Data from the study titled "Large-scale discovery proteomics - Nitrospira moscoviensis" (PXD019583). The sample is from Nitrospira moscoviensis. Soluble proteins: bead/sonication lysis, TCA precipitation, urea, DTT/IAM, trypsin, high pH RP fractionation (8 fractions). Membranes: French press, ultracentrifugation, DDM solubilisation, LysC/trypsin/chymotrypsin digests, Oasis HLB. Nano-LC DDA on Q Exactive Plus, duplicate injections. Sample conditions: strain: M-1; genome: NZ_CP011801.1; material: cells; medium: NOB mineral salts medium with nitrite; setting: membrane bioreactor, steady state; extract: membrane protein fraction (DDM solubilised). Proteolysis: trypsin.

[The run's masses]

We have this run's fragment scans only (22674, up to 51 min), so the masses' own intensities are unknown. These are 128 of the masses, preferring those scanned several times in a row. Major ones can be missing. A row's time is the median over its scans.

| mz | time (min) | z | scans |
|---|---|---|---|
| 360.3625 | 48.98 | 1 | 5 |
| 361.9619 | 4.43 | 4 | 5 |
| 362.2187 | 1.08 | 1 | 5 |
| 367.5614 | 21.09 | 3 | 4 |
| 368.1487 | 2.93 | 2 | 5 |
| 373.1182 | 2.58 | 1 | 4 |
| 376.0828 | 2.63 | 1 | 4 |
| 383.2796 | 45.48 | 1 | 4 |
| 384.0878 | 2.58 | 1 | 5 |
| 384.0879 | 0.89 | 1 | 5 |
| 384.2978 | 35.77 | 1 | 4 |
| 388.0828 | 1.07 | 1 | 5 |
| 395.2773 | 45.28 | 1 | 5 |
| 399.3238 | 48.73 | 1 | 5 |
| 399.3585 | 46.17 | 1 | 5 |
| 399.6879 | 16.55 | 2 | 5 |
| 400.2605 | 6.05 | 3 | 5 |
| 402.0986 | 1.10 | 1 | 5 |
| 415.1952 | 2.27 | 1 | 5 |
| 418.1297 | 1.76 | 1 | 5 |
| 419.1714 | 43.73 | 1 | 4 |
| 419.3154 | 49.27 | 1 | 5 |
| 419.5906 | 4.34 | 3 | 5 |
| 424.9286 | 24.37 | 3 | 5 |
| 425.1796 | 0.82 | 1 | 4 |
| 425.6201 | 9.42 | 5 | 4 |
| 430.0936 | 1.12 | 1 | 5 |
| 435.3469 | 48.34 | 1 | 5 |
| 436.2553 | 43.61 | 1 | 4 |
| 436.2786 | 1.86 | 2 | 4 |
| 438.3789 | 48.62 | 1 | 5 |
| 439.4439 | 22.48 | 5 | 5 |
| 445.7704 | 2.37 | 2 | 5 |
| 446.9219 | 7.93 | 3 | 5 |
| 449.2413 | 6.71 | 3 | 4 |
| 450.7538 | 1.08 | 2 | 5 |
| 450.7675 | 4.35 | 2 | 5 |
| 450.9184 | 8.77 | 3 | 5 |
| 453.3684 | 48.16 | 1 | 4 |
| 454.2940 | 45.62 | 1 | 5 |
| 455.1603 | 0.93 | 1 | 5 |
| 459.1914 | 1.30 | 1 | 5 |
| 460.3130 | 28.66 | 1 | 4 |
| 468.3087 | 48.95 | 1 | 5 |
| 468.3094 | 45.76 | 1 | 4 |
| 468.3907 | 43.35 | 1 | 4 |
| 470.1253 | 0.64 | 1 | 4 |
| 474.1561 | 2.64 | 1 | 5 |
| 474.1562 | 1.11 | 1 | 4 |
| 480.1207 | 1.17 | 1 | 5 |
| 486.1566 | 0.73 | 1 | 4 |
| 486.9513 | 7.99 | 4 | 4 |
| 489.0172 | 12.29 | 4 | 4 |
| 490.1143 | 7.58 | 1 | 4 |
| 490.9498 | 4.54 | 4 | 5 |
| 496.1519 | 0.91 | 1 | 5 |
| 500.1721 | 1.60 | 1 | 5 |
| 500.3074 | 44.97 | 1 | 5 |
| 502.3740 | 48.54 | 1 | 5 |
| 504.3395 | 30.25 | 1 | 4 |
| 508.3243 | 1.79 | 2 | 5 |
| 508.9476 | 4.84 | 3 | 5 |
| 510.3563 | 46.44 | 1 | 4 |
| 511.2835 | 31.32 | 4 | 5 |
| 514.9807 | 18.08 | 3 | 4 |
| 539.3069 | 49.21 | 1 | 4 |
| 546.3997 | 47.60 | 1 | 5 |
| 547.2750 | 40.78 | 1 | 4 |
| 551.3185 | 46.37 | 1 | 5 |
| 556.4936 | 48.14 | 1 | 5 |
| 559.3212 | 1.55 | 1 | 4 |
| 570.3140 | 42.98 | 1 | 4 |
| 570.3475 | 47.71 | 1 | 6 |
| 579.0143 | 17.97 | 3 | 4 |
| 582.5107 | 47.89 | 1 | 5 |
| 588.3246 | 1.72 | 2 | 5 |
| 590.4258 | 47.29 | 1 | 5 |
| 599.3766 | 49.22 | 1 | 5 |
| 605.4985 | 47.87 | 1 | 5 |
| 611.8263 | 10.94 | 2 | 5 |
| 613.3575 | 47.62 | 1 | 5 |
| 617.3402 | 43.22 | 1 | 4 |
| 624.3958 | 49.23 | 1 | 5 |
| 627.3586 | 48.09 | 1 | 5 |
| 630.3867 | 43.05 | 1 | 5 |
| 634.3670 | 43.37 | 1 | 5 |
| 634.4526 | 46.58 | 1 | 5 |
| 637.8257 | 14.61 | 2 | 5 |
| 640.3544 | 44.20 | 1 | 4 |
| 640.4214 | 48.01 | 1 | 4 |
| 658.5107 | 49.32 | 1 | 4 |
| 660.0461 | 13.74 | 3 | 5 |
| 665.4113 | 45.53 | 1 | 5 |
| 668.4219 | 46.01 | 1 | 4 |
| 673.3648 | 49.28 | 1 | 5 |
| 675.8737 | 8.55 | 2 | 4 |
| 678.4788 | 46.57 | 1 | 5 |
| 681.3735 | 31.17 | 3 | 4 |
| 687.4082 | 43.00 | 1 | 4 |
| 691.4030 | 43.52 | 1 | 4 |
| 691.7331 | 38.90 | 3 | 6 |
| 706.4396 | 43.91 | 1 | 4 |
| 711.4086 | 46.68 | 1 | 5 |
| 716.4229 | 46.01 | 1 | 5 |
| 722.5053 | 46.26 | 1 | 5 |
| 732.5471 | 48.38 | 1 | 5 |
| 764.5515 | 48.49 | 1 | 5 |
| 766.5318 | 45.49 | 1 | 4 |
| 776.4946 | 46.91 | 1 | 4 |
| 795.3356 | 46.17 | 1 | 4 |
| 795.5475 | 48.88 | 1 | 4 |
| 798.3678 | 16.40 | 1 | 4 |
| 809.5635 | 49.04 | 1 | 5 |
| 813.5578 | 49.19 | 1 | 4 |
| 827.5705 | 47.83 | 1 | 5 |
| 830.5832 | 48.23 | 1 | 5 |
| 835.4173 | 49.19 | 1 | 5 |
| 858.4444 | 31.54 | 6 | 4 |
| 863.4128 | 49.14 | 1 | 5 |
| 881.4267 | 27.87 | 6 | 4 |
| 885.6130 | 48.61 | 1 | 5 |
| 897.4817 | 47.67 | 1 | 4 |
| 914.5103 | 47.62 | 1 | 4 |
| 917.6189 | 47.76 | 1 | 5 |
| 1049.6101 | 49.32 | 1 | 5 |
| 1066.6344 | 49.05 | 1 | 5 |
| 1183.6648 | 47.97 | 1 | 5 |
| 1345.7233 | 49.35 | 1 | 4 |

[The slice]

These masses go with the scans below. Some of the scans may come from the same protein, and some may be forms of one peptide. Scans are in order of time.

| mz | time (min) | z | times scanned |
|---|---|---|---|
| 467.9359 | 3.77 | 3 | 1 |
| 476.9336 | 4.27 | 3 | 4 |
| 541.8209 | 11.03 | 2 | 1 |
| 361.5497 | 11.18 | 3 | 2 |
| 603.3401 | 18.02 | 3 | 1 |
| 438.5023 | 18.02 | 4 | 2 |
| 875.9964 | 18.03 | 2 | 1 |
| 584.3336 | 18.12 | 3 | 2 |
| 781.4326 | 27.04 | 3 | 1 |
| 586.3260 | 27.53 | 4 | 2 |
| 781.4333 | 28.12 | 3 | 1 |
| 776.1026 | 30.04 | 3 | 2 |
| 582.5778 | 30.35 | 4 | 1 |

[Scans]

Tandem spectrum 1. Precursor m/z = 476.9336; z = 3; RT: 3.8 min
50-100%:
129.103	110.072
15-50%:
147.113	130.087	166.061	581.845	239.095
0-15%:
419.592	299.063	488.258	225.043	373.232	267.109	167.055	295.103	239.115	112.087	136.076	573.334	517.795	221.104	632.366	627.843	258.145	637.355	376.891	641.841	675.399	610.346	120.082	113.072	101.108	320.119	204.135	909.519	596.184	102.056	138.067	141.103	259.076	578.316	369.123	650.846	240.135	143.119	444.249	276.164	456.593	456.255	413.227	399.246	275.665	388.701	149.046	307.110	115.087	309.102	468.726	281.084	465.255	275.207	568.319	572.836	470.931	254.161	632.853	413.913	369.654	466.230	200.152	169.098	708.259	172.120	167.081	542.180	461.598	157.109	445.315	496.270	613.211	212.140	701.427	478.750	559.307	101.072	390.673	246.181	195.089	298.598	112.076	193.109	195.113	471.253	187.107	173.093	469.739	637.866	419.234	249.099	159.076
Suggested sequence: (+27.99)-HTPRHAARVVEK (less likely)
Matched peaks: 101.11 is immonium K; 102.06 is immonium E; 110.07 is immonium H; 112.09 is immonium R-NH3; 129.10 is y1-H2O; 130.09 is y1-NH3; 138.07 is a1; 147.11 is y1; 166.06 is b1; 239.12 is a2; 249.10 is b2-H2O; 258.15 is y2-H2O; 267.11 is b2; 469.74 is b8-NH3(2+); 470.93 is p-H2O(3+); 471.25 is p-NH3(3+); 568.32 is b10-H2O(2+); 572.84 is y10-H2O(2+); 573.33 is y10-NH3(2+); 581.85 is y10(2+); 632.37 is y11(2+); 641.84 is b11(2+); 701.43 is y6; 909.52 is y8

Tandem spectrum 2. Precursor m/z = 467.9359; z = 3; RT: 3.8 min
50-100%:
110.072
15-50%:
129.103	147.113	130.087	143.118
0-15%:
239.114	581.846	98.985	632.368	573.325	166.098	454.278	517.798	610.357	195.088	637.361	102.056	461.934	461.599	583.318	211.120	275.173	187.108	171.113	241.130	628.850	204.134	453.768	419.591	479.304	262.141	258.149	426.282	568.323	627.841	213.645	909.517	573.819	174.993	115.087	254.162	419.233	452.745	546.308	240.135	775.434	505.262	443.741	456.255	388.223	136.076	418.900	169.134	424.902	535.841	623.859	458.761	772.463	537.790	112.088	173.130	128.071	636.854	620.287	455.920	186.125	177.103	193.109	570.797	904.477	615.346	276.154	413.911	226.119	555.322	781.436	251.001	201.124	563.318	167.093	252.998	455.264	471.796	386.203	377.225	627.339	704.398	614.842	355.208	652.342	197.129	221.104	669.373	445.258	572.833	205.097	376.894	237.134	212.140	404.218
Suggested sequence: HTPRHAARVVEK picked at isotope +1 (almost certain)
Matched peaks: 102.06 is immonium E; 110.07 is immonium H; 112.09 is immonium R-NH3; 129.10 is y1-H2O; 130.09 is y1-NH3; 147.11 is y1; 211.12 is a2; 221.10 is b2-H2O; 239.11 is b2; 254.16 is internal PR; 258.15 is y2-H2O; 276.15 is y2; 355.21 is internal TPR; 386.20 is b7(2+); 426.28 is internal ARVV; 455.26 is y8(2+); 461.60 is p-H2O(3+); 461.93 is p-NH3(3+); 563.32 is b10(2+); 572.83 is y10-H2O(2+); 573.33 is y10-NH3(2+); 581.85 is y10(2+); 623.86 is y11-NH3(2+); 627.84 is b11(2+); 632.37 is y11(2+); 772.46 is y7; 909.52 is y8

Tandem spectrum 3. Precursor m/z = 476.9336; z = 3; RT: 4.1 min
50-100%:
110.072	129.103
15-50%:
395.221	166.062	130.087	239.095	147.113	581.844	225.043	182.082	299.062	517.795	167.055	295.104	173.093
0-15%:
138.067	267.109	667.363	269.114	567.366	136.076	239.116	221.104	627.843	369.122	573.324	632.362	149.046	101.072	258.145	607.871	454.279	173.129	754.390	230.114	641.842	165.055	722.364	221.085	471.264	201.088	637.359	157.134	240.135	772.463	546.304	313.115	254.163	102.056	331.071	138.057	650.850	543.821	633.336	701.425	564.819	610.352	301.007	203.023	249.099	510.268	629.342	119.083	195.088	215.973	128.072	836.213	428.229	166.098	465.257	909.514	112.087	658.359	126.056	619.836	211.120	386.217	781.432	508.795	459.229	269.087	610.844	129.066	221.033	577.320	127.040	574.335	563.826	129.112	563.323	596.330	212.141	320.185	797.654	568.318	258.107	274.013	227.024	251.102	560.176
Suggested sequence: (+27.99)-HTPRHAARVVEK (more likely than not)
Matched peaks: 102.06 is immonium E; 110.07 is immonium H; 112.09 is immonium R-NH3; 129.10 is y1-H2O; 129.11 is immonium R; 130.09 is y1-NH3; 138.07 is a1; 147.11 is y1; 166.06 is b1; 239.12 is a2; 249.10 is b2-H2O; 258.15 is y2-H2O; 267.11 is b2; 471.26 is p-NH3(3+); 568.32 is b10-H2O(2+); 573.32 is y10-NH3(2+); 577.32 is b10(2+); 581.84 is y10(2+); 632.36 is y11(2+); 633.34 is b11-NH3(2+); 641.84 is b11(2+); 701.43 is y6; 772.46 is y7; 909.51 is y8

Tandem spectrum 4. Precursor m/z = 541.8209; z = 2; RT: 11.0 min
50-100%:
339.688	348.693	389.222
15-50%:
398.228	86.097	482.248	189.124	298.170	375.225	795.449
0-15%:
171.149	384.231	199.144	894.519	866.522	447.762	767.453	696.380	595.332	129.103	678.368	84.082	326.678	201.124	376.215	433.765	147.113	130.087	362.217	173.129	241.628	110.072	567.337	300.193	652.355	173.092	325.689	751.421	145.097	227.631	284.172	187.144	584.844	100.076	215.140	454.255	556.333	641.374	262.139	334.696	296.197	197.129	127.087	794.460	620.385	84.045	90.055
Suggested sequence: RTSHITVVVA (almost certain)
Matched peaks: 86.10 is immonium L/I; 90.06 is y1; 110.07 is immonium H; 171.15 is internal VV-CO; 173.13 is internal TV-CO; 187.14 is internal IT-CO; 189.12 is y2; 197.13 is internal IT-H2O; 199.14 is internal VV; 201.12 is internal TV; 215.14 is internal IT; 298.17 is b5(2+); 300.19 is internal TVV; 339.69 is b6-H2O(2+); 348.69 is b6(2+); 389.22 is b7-H2O(2+); 398.23 is b7(2+); 447.76 is b8(2+); 454.26 is a4; 482.25 is b4; 567.34 is a5; 595.33 is b5; 678.37 is b6-H2O; 696.38 is b6; 767.45 is a7; 795.45 is b7; 866.52 is a8; 894.52 is b8

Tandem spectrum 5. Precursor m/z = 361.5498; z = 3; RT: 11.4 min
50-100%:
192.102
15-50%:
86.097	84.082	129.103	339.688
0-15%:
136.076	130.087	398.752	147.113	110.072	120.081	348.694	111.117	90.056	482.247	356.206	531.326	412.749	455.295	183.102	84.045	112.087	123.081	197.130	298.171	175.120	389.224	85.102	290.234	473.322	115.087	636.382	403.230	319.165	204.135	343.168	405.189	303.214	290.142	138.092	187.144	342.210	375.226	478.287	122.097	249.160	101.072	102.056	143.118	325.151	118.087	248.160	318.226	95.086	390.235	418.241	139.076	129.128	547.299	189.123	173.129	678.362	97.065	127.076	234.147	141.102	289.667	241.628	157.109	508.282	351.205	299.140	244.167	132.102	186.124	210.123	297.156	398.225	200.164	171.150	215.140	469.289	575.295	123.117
The same neutral mass as scan 4, in a different charge state and at about the same time. The peaks in common include that scan's b4, b5(2+), b6(2+), b7(2+), y1 and y2.
Suggested sequence: RTSHITVVVA (more likely than not)
Matched peaks: 86.10 is immonium L/I; 90.06 is y1; 110.07 is immonium H; 112.09 is immonium R-NH3; 189.12 is y2; 241.63 is b4(2+); 298.17 is b5(2+); 339.69 is b6-H2O(2+); 348.69 is b6(2+); 389.22 is b7-H2O(2+); 398.23 is b7(2+); 482.25 is b4; 678.36 is b6-H2O

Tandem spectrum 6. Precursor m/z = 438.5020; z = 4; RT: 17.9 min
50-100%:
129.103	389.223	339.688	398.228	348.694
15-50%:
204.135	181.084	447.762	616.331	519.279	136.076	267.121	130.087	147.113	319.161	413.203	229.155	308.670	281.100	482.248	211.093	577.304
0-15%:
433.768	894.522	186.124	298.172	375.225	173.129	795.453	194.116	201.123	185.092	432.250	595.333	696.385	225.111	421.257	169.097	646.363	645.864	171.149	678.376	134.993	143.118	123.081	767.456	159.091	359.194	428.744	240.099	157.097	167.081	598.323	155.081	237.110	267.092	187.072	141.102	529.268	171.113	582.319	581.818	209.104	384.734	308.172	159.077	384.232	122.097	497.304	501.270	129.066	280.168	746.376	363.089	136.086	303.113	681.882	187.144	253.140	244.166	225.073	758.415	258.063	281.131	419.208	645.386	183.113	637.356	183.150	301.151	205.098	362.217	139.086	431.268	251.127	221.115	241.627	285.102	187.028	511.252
Compared with scan 4, this peptide measures about 668.35 Da heavier. Shared peaks include scan 4's b5, b5(2+), b6, b6(2+), b7, b7(2+), b8 and b8(2+). Shifted by that mass: that scan's y1 to 758.42 (y8 here).
Suggested sequence: RTSHITVVVAAPSLDGK (almost certain)
Matched peaks: 129.10 is y1-H2O; 130.09 is y1-NH3; 141.10 is internal AP-CO; 143.12 is internal VA-CO; 147.11 is y1; 157.10 is internal PS-CO; 167.08 is internal PS-H2O; 169.10 is internal AP; 171.11 is internal VA; 173.13 is internal TV-CO; 183.11 is internal TV-H2O; 185.09 is internal PS; 186.12 is y2-H2O; 201.12 is internal TV; 204.14 is y2; 241.63 is b4(2+); 298.17 is b5(2+); 301.15 is y3-H2O; 308.67 is y6(2+); 319.16 is y3; 339.69 is b6-H2O(2+); 348.69 is b6(2+); 389.22 is b7-H2O(2+); 398.23 is b7(2+); 413.20 is internal PSLD; 432.25 is y4; 447.76 is b8(2+); 482.25 is b4; 497.30 is b9(2+); 501.27 is y5-H2O; 519.28 is y5; 595.33 is b5; 598.32 is y6-H2O; 616.33 is y6; 678.38 is b6-H2O; 696.39 is b6; 758.42 is y8; 767.46 is a7; 795.45 is b7; 894.52 is b8

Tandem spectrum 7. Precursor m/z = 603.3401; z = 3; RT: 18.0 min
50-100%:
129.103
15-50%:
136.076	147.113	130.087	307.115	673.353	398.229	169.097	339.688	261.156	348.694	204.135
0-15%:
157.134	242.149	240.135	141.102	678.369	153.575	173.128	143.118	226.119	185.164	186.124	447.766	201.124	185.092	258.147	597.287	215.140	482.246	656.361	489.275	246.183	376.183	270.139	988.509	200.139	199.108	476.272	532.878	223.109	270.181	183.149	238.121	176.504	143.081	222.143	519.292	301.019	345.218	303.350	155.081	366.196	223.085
Compared with scan 6, the neutral mass is about 57.02 Da heavier. The peaks in common include scan 6's b4, b6(2+), b7(2+), b8(2+), y1 and y2. Shifted by that mass: scan 6's y3 to 376.18, y4 to 489.28, y6 to 673.35.
Suggested sequence: RTSHITVVVAAPSLD(+57.02)GK (more likely than not)
Matched peaks: 129.10 is y1-H2O; 130.09 is y1-NH3; 147.11 is y1; 186.12 is y2-H2O; 204.14 is y2; 240.14 is internal AAP; 242.15 is internal VAA; 270.18 is internal VVA; 339.69 is b6-H2O(2+); 348.69 is b6(2+); 376.18 is y3; 398.23 is b7(2+); 447.77 is b8(2+); 482.25 is b4; 489.28 is y4; 673.35 is y6; 678.37 is b6-H2O

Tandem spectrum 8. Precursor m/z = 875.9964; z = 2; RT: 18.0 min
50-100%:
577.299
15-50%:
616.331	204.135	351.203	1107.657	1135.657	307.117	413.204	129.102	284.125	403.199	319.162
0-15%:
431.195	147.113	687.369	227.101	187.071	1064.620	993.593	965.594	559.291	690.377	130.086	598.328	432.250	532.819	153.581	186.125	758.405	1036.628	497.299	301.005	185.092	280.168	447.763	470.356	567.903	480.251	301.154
Same neutral mass as scan 6, at another charge and at about the same time. Shared peaks include scan 6's b8(2+), b9(2+), y1, y2, y3, y4, y6 and y8.
Suggested sequence: RTSHITVVVAAPSLDGK (almost certain)
Matched peaks: 129.10 is y1-H2O; 130.09 is y1-NH3; 147.11 is y1; 186.13 is y2-H2O; 204.14 is y2; 301.15 is y3-H2O; 319.16 is y3; 413.20 is internal PSLD; 432.25 is y4; 447.76 is b8(2+); 497.30 is b9(2+); 532.82 is b10(2+); 598.33 is y6-H2O; 616.33 is y6; 687.37 is y7; 758.41 is y8; 965.59 is a9; 993.59 is b9; 1036.63 is a10; 1064.62 is b10; 1135.66 is b11

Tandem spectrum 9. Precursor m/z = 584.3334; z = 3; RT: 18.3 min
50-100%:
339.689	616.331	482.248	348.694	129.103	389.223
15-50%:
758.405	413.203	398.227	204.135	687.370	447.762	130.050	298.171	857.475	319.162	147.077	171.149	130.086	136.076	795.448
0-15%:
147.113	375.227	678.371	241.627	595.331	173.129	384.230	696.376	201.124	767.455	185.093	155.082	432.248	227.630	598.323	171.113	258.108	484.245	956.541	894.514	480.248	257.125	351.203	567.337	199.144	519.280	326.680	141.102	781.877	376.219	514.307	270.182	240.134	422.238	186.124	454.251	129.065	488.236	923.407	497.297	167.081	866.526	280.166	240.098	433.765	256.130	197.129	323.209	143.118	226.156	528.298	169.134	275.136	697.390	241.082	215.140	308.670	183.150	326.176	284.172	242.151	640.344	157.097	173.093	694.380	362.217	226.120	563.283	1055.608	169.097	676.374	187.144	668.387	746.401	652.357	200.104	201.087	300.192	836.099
Same neutral mass as scan 8, at another charge and at about the same time. Shared peaks include scan 8's b9(2+), y1, y2, y3, y4, y6, y7 and y8.
Suggested sequence: RTSHITVVVAAPSLDGK (almost certain)
Matched peaks: 129.10 is y1-H2O; 130.09 is y1-NH3; 141.10 is internal AP-CO; 143.12 is internal VA-CO; 147.11 is y1; 157.10 is internal PS-CO; 167.08 is internal PS-H2O; 169.10 is internal AP; 171.11 is internal VA; 171.15 is internal VV-CO; 173.13 is internal TV-CO; 185.09 is internal PS; 186.12 is y2-H2O; 187.14 is internal IT-CO; 197.13 is internal IT-H2O; 199.14 is internal VV; 201.12 is internal TV; 204.14 is y2; 215.14 is internal IT; 240.13 is internal AAP; 241.63 is b4(2+); 242.15 is internal VAA; 256.13 is internal APS; 270.18 is internal VVA; 298.17 is b5(2+); 300.19 is internal TVV; 308.67 is y6(2+); 319.16 is y3; 339.69 is b6-H2O(2+); 348.69 is b6(2+); 389.22 is b7-H2O(2+); 398.23 is b7(2+); 413.20 is internal PSLD; 432.25 is y4; 447.76 is b8(2+); 454.25 is a4; 482.25 is b4; 497.30 is b9(2+); 519.28 is y5; 567.34 is a5; 595.33 is b5; 598.32 is y6-H2O; 616.33 is y6; 668.39 is a6; 678.37 is b6-H2O; 687.37 is y7; 696.38 is b6; 758.41 is y8; 767.46 is a7; 795.45 is b7; 857.48 is y9; 866.53 is a8; 894.51 is b8; 956.54 is y10; 1055.61 is y11

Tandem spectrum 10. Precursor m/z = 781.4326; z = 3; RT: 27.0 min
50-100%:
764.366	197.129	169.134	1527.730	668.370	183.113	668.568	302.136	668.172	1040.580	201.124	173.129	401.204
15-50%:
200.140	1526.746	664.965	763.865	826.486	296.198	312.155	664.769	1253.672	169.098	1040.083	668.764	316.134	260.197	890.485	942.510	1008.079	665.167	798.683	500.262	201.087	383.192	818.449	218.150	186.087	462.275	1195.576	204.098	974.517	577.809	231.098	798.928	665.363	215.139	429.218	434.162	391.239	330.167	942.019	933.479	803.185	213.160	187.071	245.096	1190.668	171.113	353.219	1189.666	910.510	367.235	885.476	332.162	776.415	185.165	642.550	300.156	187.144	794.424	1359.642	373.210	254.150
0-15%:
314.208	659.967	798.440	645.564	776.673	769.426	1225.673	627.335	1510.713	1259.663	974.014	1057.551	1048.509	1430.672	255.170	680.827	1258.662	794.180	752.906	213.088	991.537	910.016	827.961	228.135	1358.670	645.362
Suggested sequence: AKPVIDM(+15.99)IRGQQVPM(+15.99)ALAMLK (highly likely)
Matched peaks: 183.11 is b2-NH3; 200.14 is b2; 260.20 is y2; 391.24 is y3; 462.28 is y4; 668.37 is b12-H2O(2+); 826.49 is y8-CH4SO; 890.49 is y8; 942.02 is y17-CH4SO(2+); 974.01 is y17(2+); 974.52 is y17(2+) isotope; 1225.67 is b11

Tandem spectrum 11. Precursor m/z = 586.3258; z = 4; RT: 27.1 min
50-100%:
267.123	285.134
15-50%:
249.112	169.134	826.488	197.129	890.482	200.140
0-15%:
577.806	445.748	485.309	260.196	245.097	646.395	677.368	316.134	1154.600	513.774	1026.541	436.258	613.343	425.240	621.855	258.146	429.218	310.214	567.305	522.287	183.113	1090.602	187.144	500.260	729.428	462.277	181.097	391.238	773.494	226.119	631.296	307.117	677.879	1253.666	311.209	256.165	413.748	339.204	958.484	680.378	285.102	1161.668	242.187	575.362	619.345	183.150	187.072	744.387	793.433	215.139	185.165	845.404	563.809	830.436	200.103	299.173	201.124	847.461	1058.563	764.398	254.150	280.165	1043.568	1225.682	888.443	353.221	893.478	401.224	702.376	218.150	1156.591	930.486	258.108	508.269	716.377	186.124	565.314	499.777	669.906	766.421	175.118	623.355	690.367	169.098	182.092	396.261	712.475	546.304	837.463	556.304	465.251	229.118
The same neutral mass as scan 10, at another charge and at about the same time. Shared peaks include that scan's b2, b11, y2, y3, y4 and y8.
Suggested sequence: AKPVIDM(+15.99)IRGQQVPM(+15.99)ALAMLK (almost certain)
Matched peaks: 183.11 is b2-NH3; 200.14 is b2; 242.19 is y2-H2O; 260.20 is y2; 280.17 is b3-NH3; 391.24 is y3; 396.26 is b4; 413.75 is y8-CH4SO(2+); 445.75 is y8(2+); 462.28 is y4; 575.36 is y5; 613.34 is b11(2+); 646.40 is y6; 677.37 is b12(2+); 766.42 is b14-H2O(2+); 793.43 is y7; 826.49 is y8-CH4SO; 890.48 is y8; 1225.68 is b11

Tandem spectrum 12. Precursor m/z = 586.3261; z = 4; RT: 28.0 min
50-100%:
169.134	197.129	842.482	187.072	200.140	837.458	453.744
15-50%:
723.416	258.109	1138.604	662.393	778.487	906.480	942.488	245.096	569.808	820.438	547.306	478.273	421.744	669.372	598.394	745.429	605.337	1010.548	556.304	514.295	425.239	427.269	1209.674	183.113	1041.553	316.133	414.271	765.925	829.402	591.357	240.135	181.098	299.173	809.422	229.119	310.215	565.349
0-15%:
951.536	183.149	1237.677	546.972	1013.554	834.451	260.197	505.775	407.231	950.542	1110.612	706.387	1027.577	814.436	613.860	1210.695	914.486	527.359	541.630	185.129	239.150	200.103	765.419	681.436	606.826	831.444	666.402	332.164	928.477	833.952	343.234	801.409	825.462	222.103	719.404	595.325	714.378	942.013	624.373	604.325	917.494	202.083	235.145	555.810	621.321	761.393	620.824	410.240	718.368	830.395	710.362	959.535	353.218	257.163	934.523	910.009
Suggested sequence: AKPVIDMIRGQQVPM(+15.99)ALAM(+15.99)LK (almost certain)
Matched peaks: 183.11 is b2-NH3; 200.14 is b2; 260.20 is y2; 343.23 is y3-CH4SO; 407.23 is y3; 414.27 is y4-CH4SO; 421.74 is y8-CH4SO(2+); 453.74 is y8(2+); 478.27 is y4; 527.36 is y5-CH4SO; 591.36 is y5; 598.39 is y6-CH4SO; 605.34 is b11(2+); 624.37 is b6; 662.39 is y6; 669.37 is b12(2+); 745.43 is y7-CH4SO; 809.42 is y7; 842.48 is y8-CH4SO; 906.48 is y8; 959.54 is b18-H2O(2+); 1209.67 is b11

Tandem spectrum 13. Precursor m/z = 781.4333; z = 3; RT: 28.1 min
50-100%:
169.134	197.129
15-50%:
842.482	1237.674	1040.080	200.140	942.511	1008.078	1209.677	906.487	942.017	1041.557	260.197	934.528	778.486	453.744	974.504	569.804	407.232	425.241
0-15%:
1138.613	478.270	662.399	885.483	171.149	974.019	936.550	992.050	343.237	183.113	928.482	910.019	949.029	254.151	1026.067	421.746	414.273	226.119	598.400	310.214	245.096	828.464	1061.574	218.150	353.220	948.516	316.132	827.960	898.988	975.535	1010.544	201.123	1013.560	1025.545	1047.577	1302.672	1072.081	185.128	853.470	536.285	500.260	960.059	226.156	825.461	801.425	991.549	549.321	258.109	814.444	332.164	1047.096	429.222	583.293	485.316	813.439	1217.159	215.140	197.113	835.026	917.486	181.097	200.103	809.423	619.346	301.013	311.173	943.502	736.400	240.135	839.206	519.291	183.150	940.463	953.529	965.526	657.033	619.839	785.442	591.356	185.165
The same precursor as scan 10. A modification may sit on another residue here, which would move the fragments between the two sites. Recurring here: that scan's b2, y2 and y17(2+).
Suggested sequence: AKPVIDMIRGQQVPM(+15.99)ALAM(+15.99)LK (almost certain)
Matched peaks: 183.11 is b2-NH3; 200.14 is b2; 260.20 is y2; 343.24 is y3-CH4SO; 407.23 is y3; 414.27 is y4-CH4SO; 421.75 is y8-CH4SO(2+); 453.74 is y8(2+); 478.27 is y4; 591.36 is y5; 662.40 is y6; 809.42 is y7; 842.48 is y8-CH4SO; 906.49 is y8; 917.49 is y16(2+); 942.02 is y17-CH4SO(2+); 942.51 is y17-CH4SO(2+) isotope; 974.02 is y17(2+); 1040.08 is y19-CH4SO(2+); 1072.08 is y19(2+); 1209.68 is b11

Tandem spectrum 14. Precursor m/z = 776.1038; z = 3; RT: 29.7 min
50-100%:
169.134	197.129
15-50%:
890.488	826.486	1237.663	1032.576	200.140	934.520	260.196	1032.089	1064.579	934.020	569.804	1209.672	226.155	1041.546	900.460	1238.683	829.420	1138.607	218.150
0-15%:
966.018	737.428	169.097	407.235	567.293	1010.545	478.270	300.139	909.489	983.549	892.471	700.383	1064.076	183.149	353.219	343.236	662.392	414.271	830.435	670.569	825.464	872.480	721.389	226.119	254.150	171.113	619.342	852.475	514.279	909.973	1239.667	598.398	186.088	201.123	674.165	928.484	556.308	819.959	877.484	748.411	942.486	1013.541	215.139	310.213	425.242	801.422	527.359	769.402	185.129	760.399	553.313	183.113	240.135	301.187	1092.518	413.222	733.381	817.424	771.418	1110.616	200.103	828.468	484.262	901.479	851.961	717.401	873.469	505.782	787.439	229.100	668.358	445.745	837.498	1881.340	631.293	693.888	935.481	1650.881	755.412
Compared with scan 11, this peptide measures about 15.98 Da lighter. Shared peaks include scan 11's b2, y2, y8 and y8(2+). Shifted by that mass: that scan's b11 to 1209.67.
Suggested sequence: AKPVIDMIRGQQVPMALAM(+15.99)LK (almost certain)
Matched peaks: 183.11 is b2-NH3; 200.14 is b2; 260.20 is y2; 300.14 is internal PMA; 310.21 is internal PVI; 343.24 is y3-CH4SO; 407.24 is y3; 413.22 is internal PMAL; 414.27 is y4-CH4SO; 425.24 is internal PVID; 445.75 is y8(2+); 478.27 is y4; 484.26 is internal PMALA; 527.36 is y5-CH4SO; 631.29 is internal PMALAM(+15.99); 662.39 is y6; 721.39 is y13-NH3(2+); 755.41 is b7; 819.96 is y15-CH4SO(2+); 826.49 is y8-CH4SO; 851.96 is y15(2+); 873.47 is y8-NH3; 890.49 is y8; 900.46 is y16-H2O(2+); 909.49 is y16(2+); 934.02 is y17-CH4SO(2+); 934.52 is y17-CH4SO(2+) isotope; 966.02 is y17(2+); 1064.08 is y19(2+); 1064.58 is b10-NH3; 1209.67 is b11

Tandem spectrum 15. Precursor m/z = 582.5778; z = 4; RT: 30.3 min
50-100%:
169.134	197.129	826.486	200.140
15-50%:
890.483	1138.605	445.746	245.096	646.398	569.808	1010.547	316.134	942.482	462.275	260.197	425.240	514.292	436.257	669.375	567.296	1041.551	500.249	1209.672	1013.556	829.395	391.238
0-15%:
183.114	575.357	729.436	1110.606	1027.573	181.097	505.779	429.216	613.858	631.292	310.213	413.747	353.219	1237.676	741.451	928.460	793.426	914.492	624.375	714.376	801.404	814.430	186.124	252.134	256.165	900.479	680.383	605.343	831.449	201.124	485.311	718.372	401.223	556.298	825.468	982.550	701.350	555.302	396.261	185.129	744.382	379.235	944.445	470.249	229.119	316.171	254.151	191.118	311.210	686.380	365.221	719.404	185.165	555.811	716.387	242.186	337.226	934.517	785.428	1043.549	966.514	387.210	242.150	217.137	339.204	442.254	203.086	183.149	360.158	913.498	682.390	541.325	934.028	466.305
Suggested sequence: AKPVIDMIRGQQVPM(+15.99)ALAMLK picked at isotope +1 (almost certain)
Matched peaks: 183.11 is b2-NH3; 200.14 is b2; 242.19 is y2-H2O; 256.17 is internal ALA; 260.20 is y2; 310.21 is internal PVI; 316.13 is internal PM(+15.99)A; 316.17 is internal LAM; 360.16 is internal IDM; 379.24 is b4-NH3; 391.24 is y3; 396.26 is b4; 413.75 is y8-CH4SO(2+); 425.24 is internal PVID; 429.22 is internal PM(+15.99)AL; 445.75 is y8(2+); 462.28 is y4; 470.25 is internal RGQQ; 575.36 is y5; 605.34 is b11(2+); 624.38 is b6; 631.29 is internal PM(+15.99)ALAM; 646.40 is y6; 669.38 is b12(2+); 729.44 is y7-CH4SO; 793.43 is y7; 826.49 is y8-CH4SO; 890.48 is y8; 900.48 is y16-H2O(2+); 1209.67 is b11

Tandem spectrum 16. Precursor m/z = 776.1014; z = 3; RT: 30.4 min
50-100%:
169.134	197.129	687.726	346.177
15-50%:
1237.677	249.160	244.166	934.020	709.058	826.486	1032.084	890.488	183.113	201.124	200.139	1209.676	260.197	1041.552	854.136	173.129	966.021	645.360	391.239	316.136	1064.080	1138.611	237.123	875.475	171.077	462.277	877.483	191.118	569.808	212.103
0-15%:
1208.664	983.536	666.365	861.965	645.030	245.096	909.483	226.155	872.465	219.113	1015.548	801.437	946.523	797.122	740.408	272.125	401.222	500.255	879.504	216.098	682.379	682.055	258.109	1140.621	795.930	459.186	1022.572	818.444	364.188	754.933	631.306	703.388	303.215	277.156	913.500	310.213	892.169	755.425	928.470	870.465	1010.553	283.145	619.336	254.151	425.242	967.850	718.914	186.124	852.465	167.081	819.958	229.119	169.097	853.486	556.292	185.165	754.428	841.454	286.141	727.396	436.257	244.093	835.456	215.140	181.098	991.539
Same precursor as scan 14. A modification may sit on another residue here, which would move the fragments between the two sites. Shared peaks include that scan's b2, b7, b11, y2, y8, y16(2+), y17(2+) and y19(2+).
Suggested sequence: AKPVIDMIRGQQVPM(+15.99)ALAMLK (almost certain)
Matched peaks: 183.11 is b2-NH3; 200.14 is b2; 260.20 is y2; 391.24 is y3; 462.28 is y4; 718.91 is b13(2+); 755.43 is b7; 826.49 is y8-CH4SO; 877.48 is y16-CH4SO(2+); 890.49 is y8; 909.48 is y16(2+); 934.02 is y17-CH4SO(2+); 966.02 is y17(2+); 1015.55 is y18(2+); 1032.08 is y19-CH4SO(2+); 1064.08 is y19(2+); 1209.68 is b11

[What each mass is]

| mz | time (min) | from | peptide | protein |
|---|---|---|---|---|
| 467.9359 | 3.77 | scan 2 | HTPRHAARVVEK picked at isotope +1 | rplV |
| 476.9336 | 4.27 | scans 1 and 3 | (+27.99)-HTPRHAARVVEK (uncertain) | rplV, if the peptide is right |
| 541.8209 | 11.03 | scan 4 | RTSHITVVVA | rplV |
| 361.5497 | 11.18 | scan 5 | RTSHITVVVA (uncertain) | rplV, if the peptide is right |
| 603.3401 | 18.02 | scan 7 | RTSHITVVVAAPSLD(+57.02)GK (uncertain) | rplV, if the peptide is right |
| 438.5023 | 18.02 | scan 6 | RTSHITVVVAAPSLDGK | rplV |
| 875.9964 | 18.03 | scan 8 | RTSHITVVVAAPSLDGK | rplV |
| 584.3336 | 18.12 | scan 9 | RTSHITVVVAAPSLDGK | rplV |
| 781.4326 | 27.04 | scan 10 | AKPVIDM(+15.99)IRGQQVPM(+15.99)ALAMLK | rplV |
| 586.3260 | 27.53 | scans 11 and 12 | AKPVIDM(+15.99)IRGQQVPM(+15.99)ALAMLK | rplV |
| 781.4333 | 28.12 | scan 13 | AKPVIDMIRGQQVPM(+15.99)ALAM(+15.99)LK | rplV |
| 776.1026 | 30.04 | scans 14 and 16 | AKPVIDMIRGQQVPMALAM(+15.99)LK | rplV |
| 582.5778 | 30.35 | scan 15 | AKPVIDMIRGQQVPM(+15.99)ALAMLK picked at isotope +1 | rplV |

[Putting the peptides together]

- Scans 2, 4, 6, 8, 9, 10, 11, 12, 13, 14, 15 and 16: 4 peptides of Large ribosomal subunit protein uL22 (rplV, A0A0K2G9U8). These scans cover residues 18-50 and 100-116 of its 118 residues. Scans 1, 3, 5 and 7 may belong here too.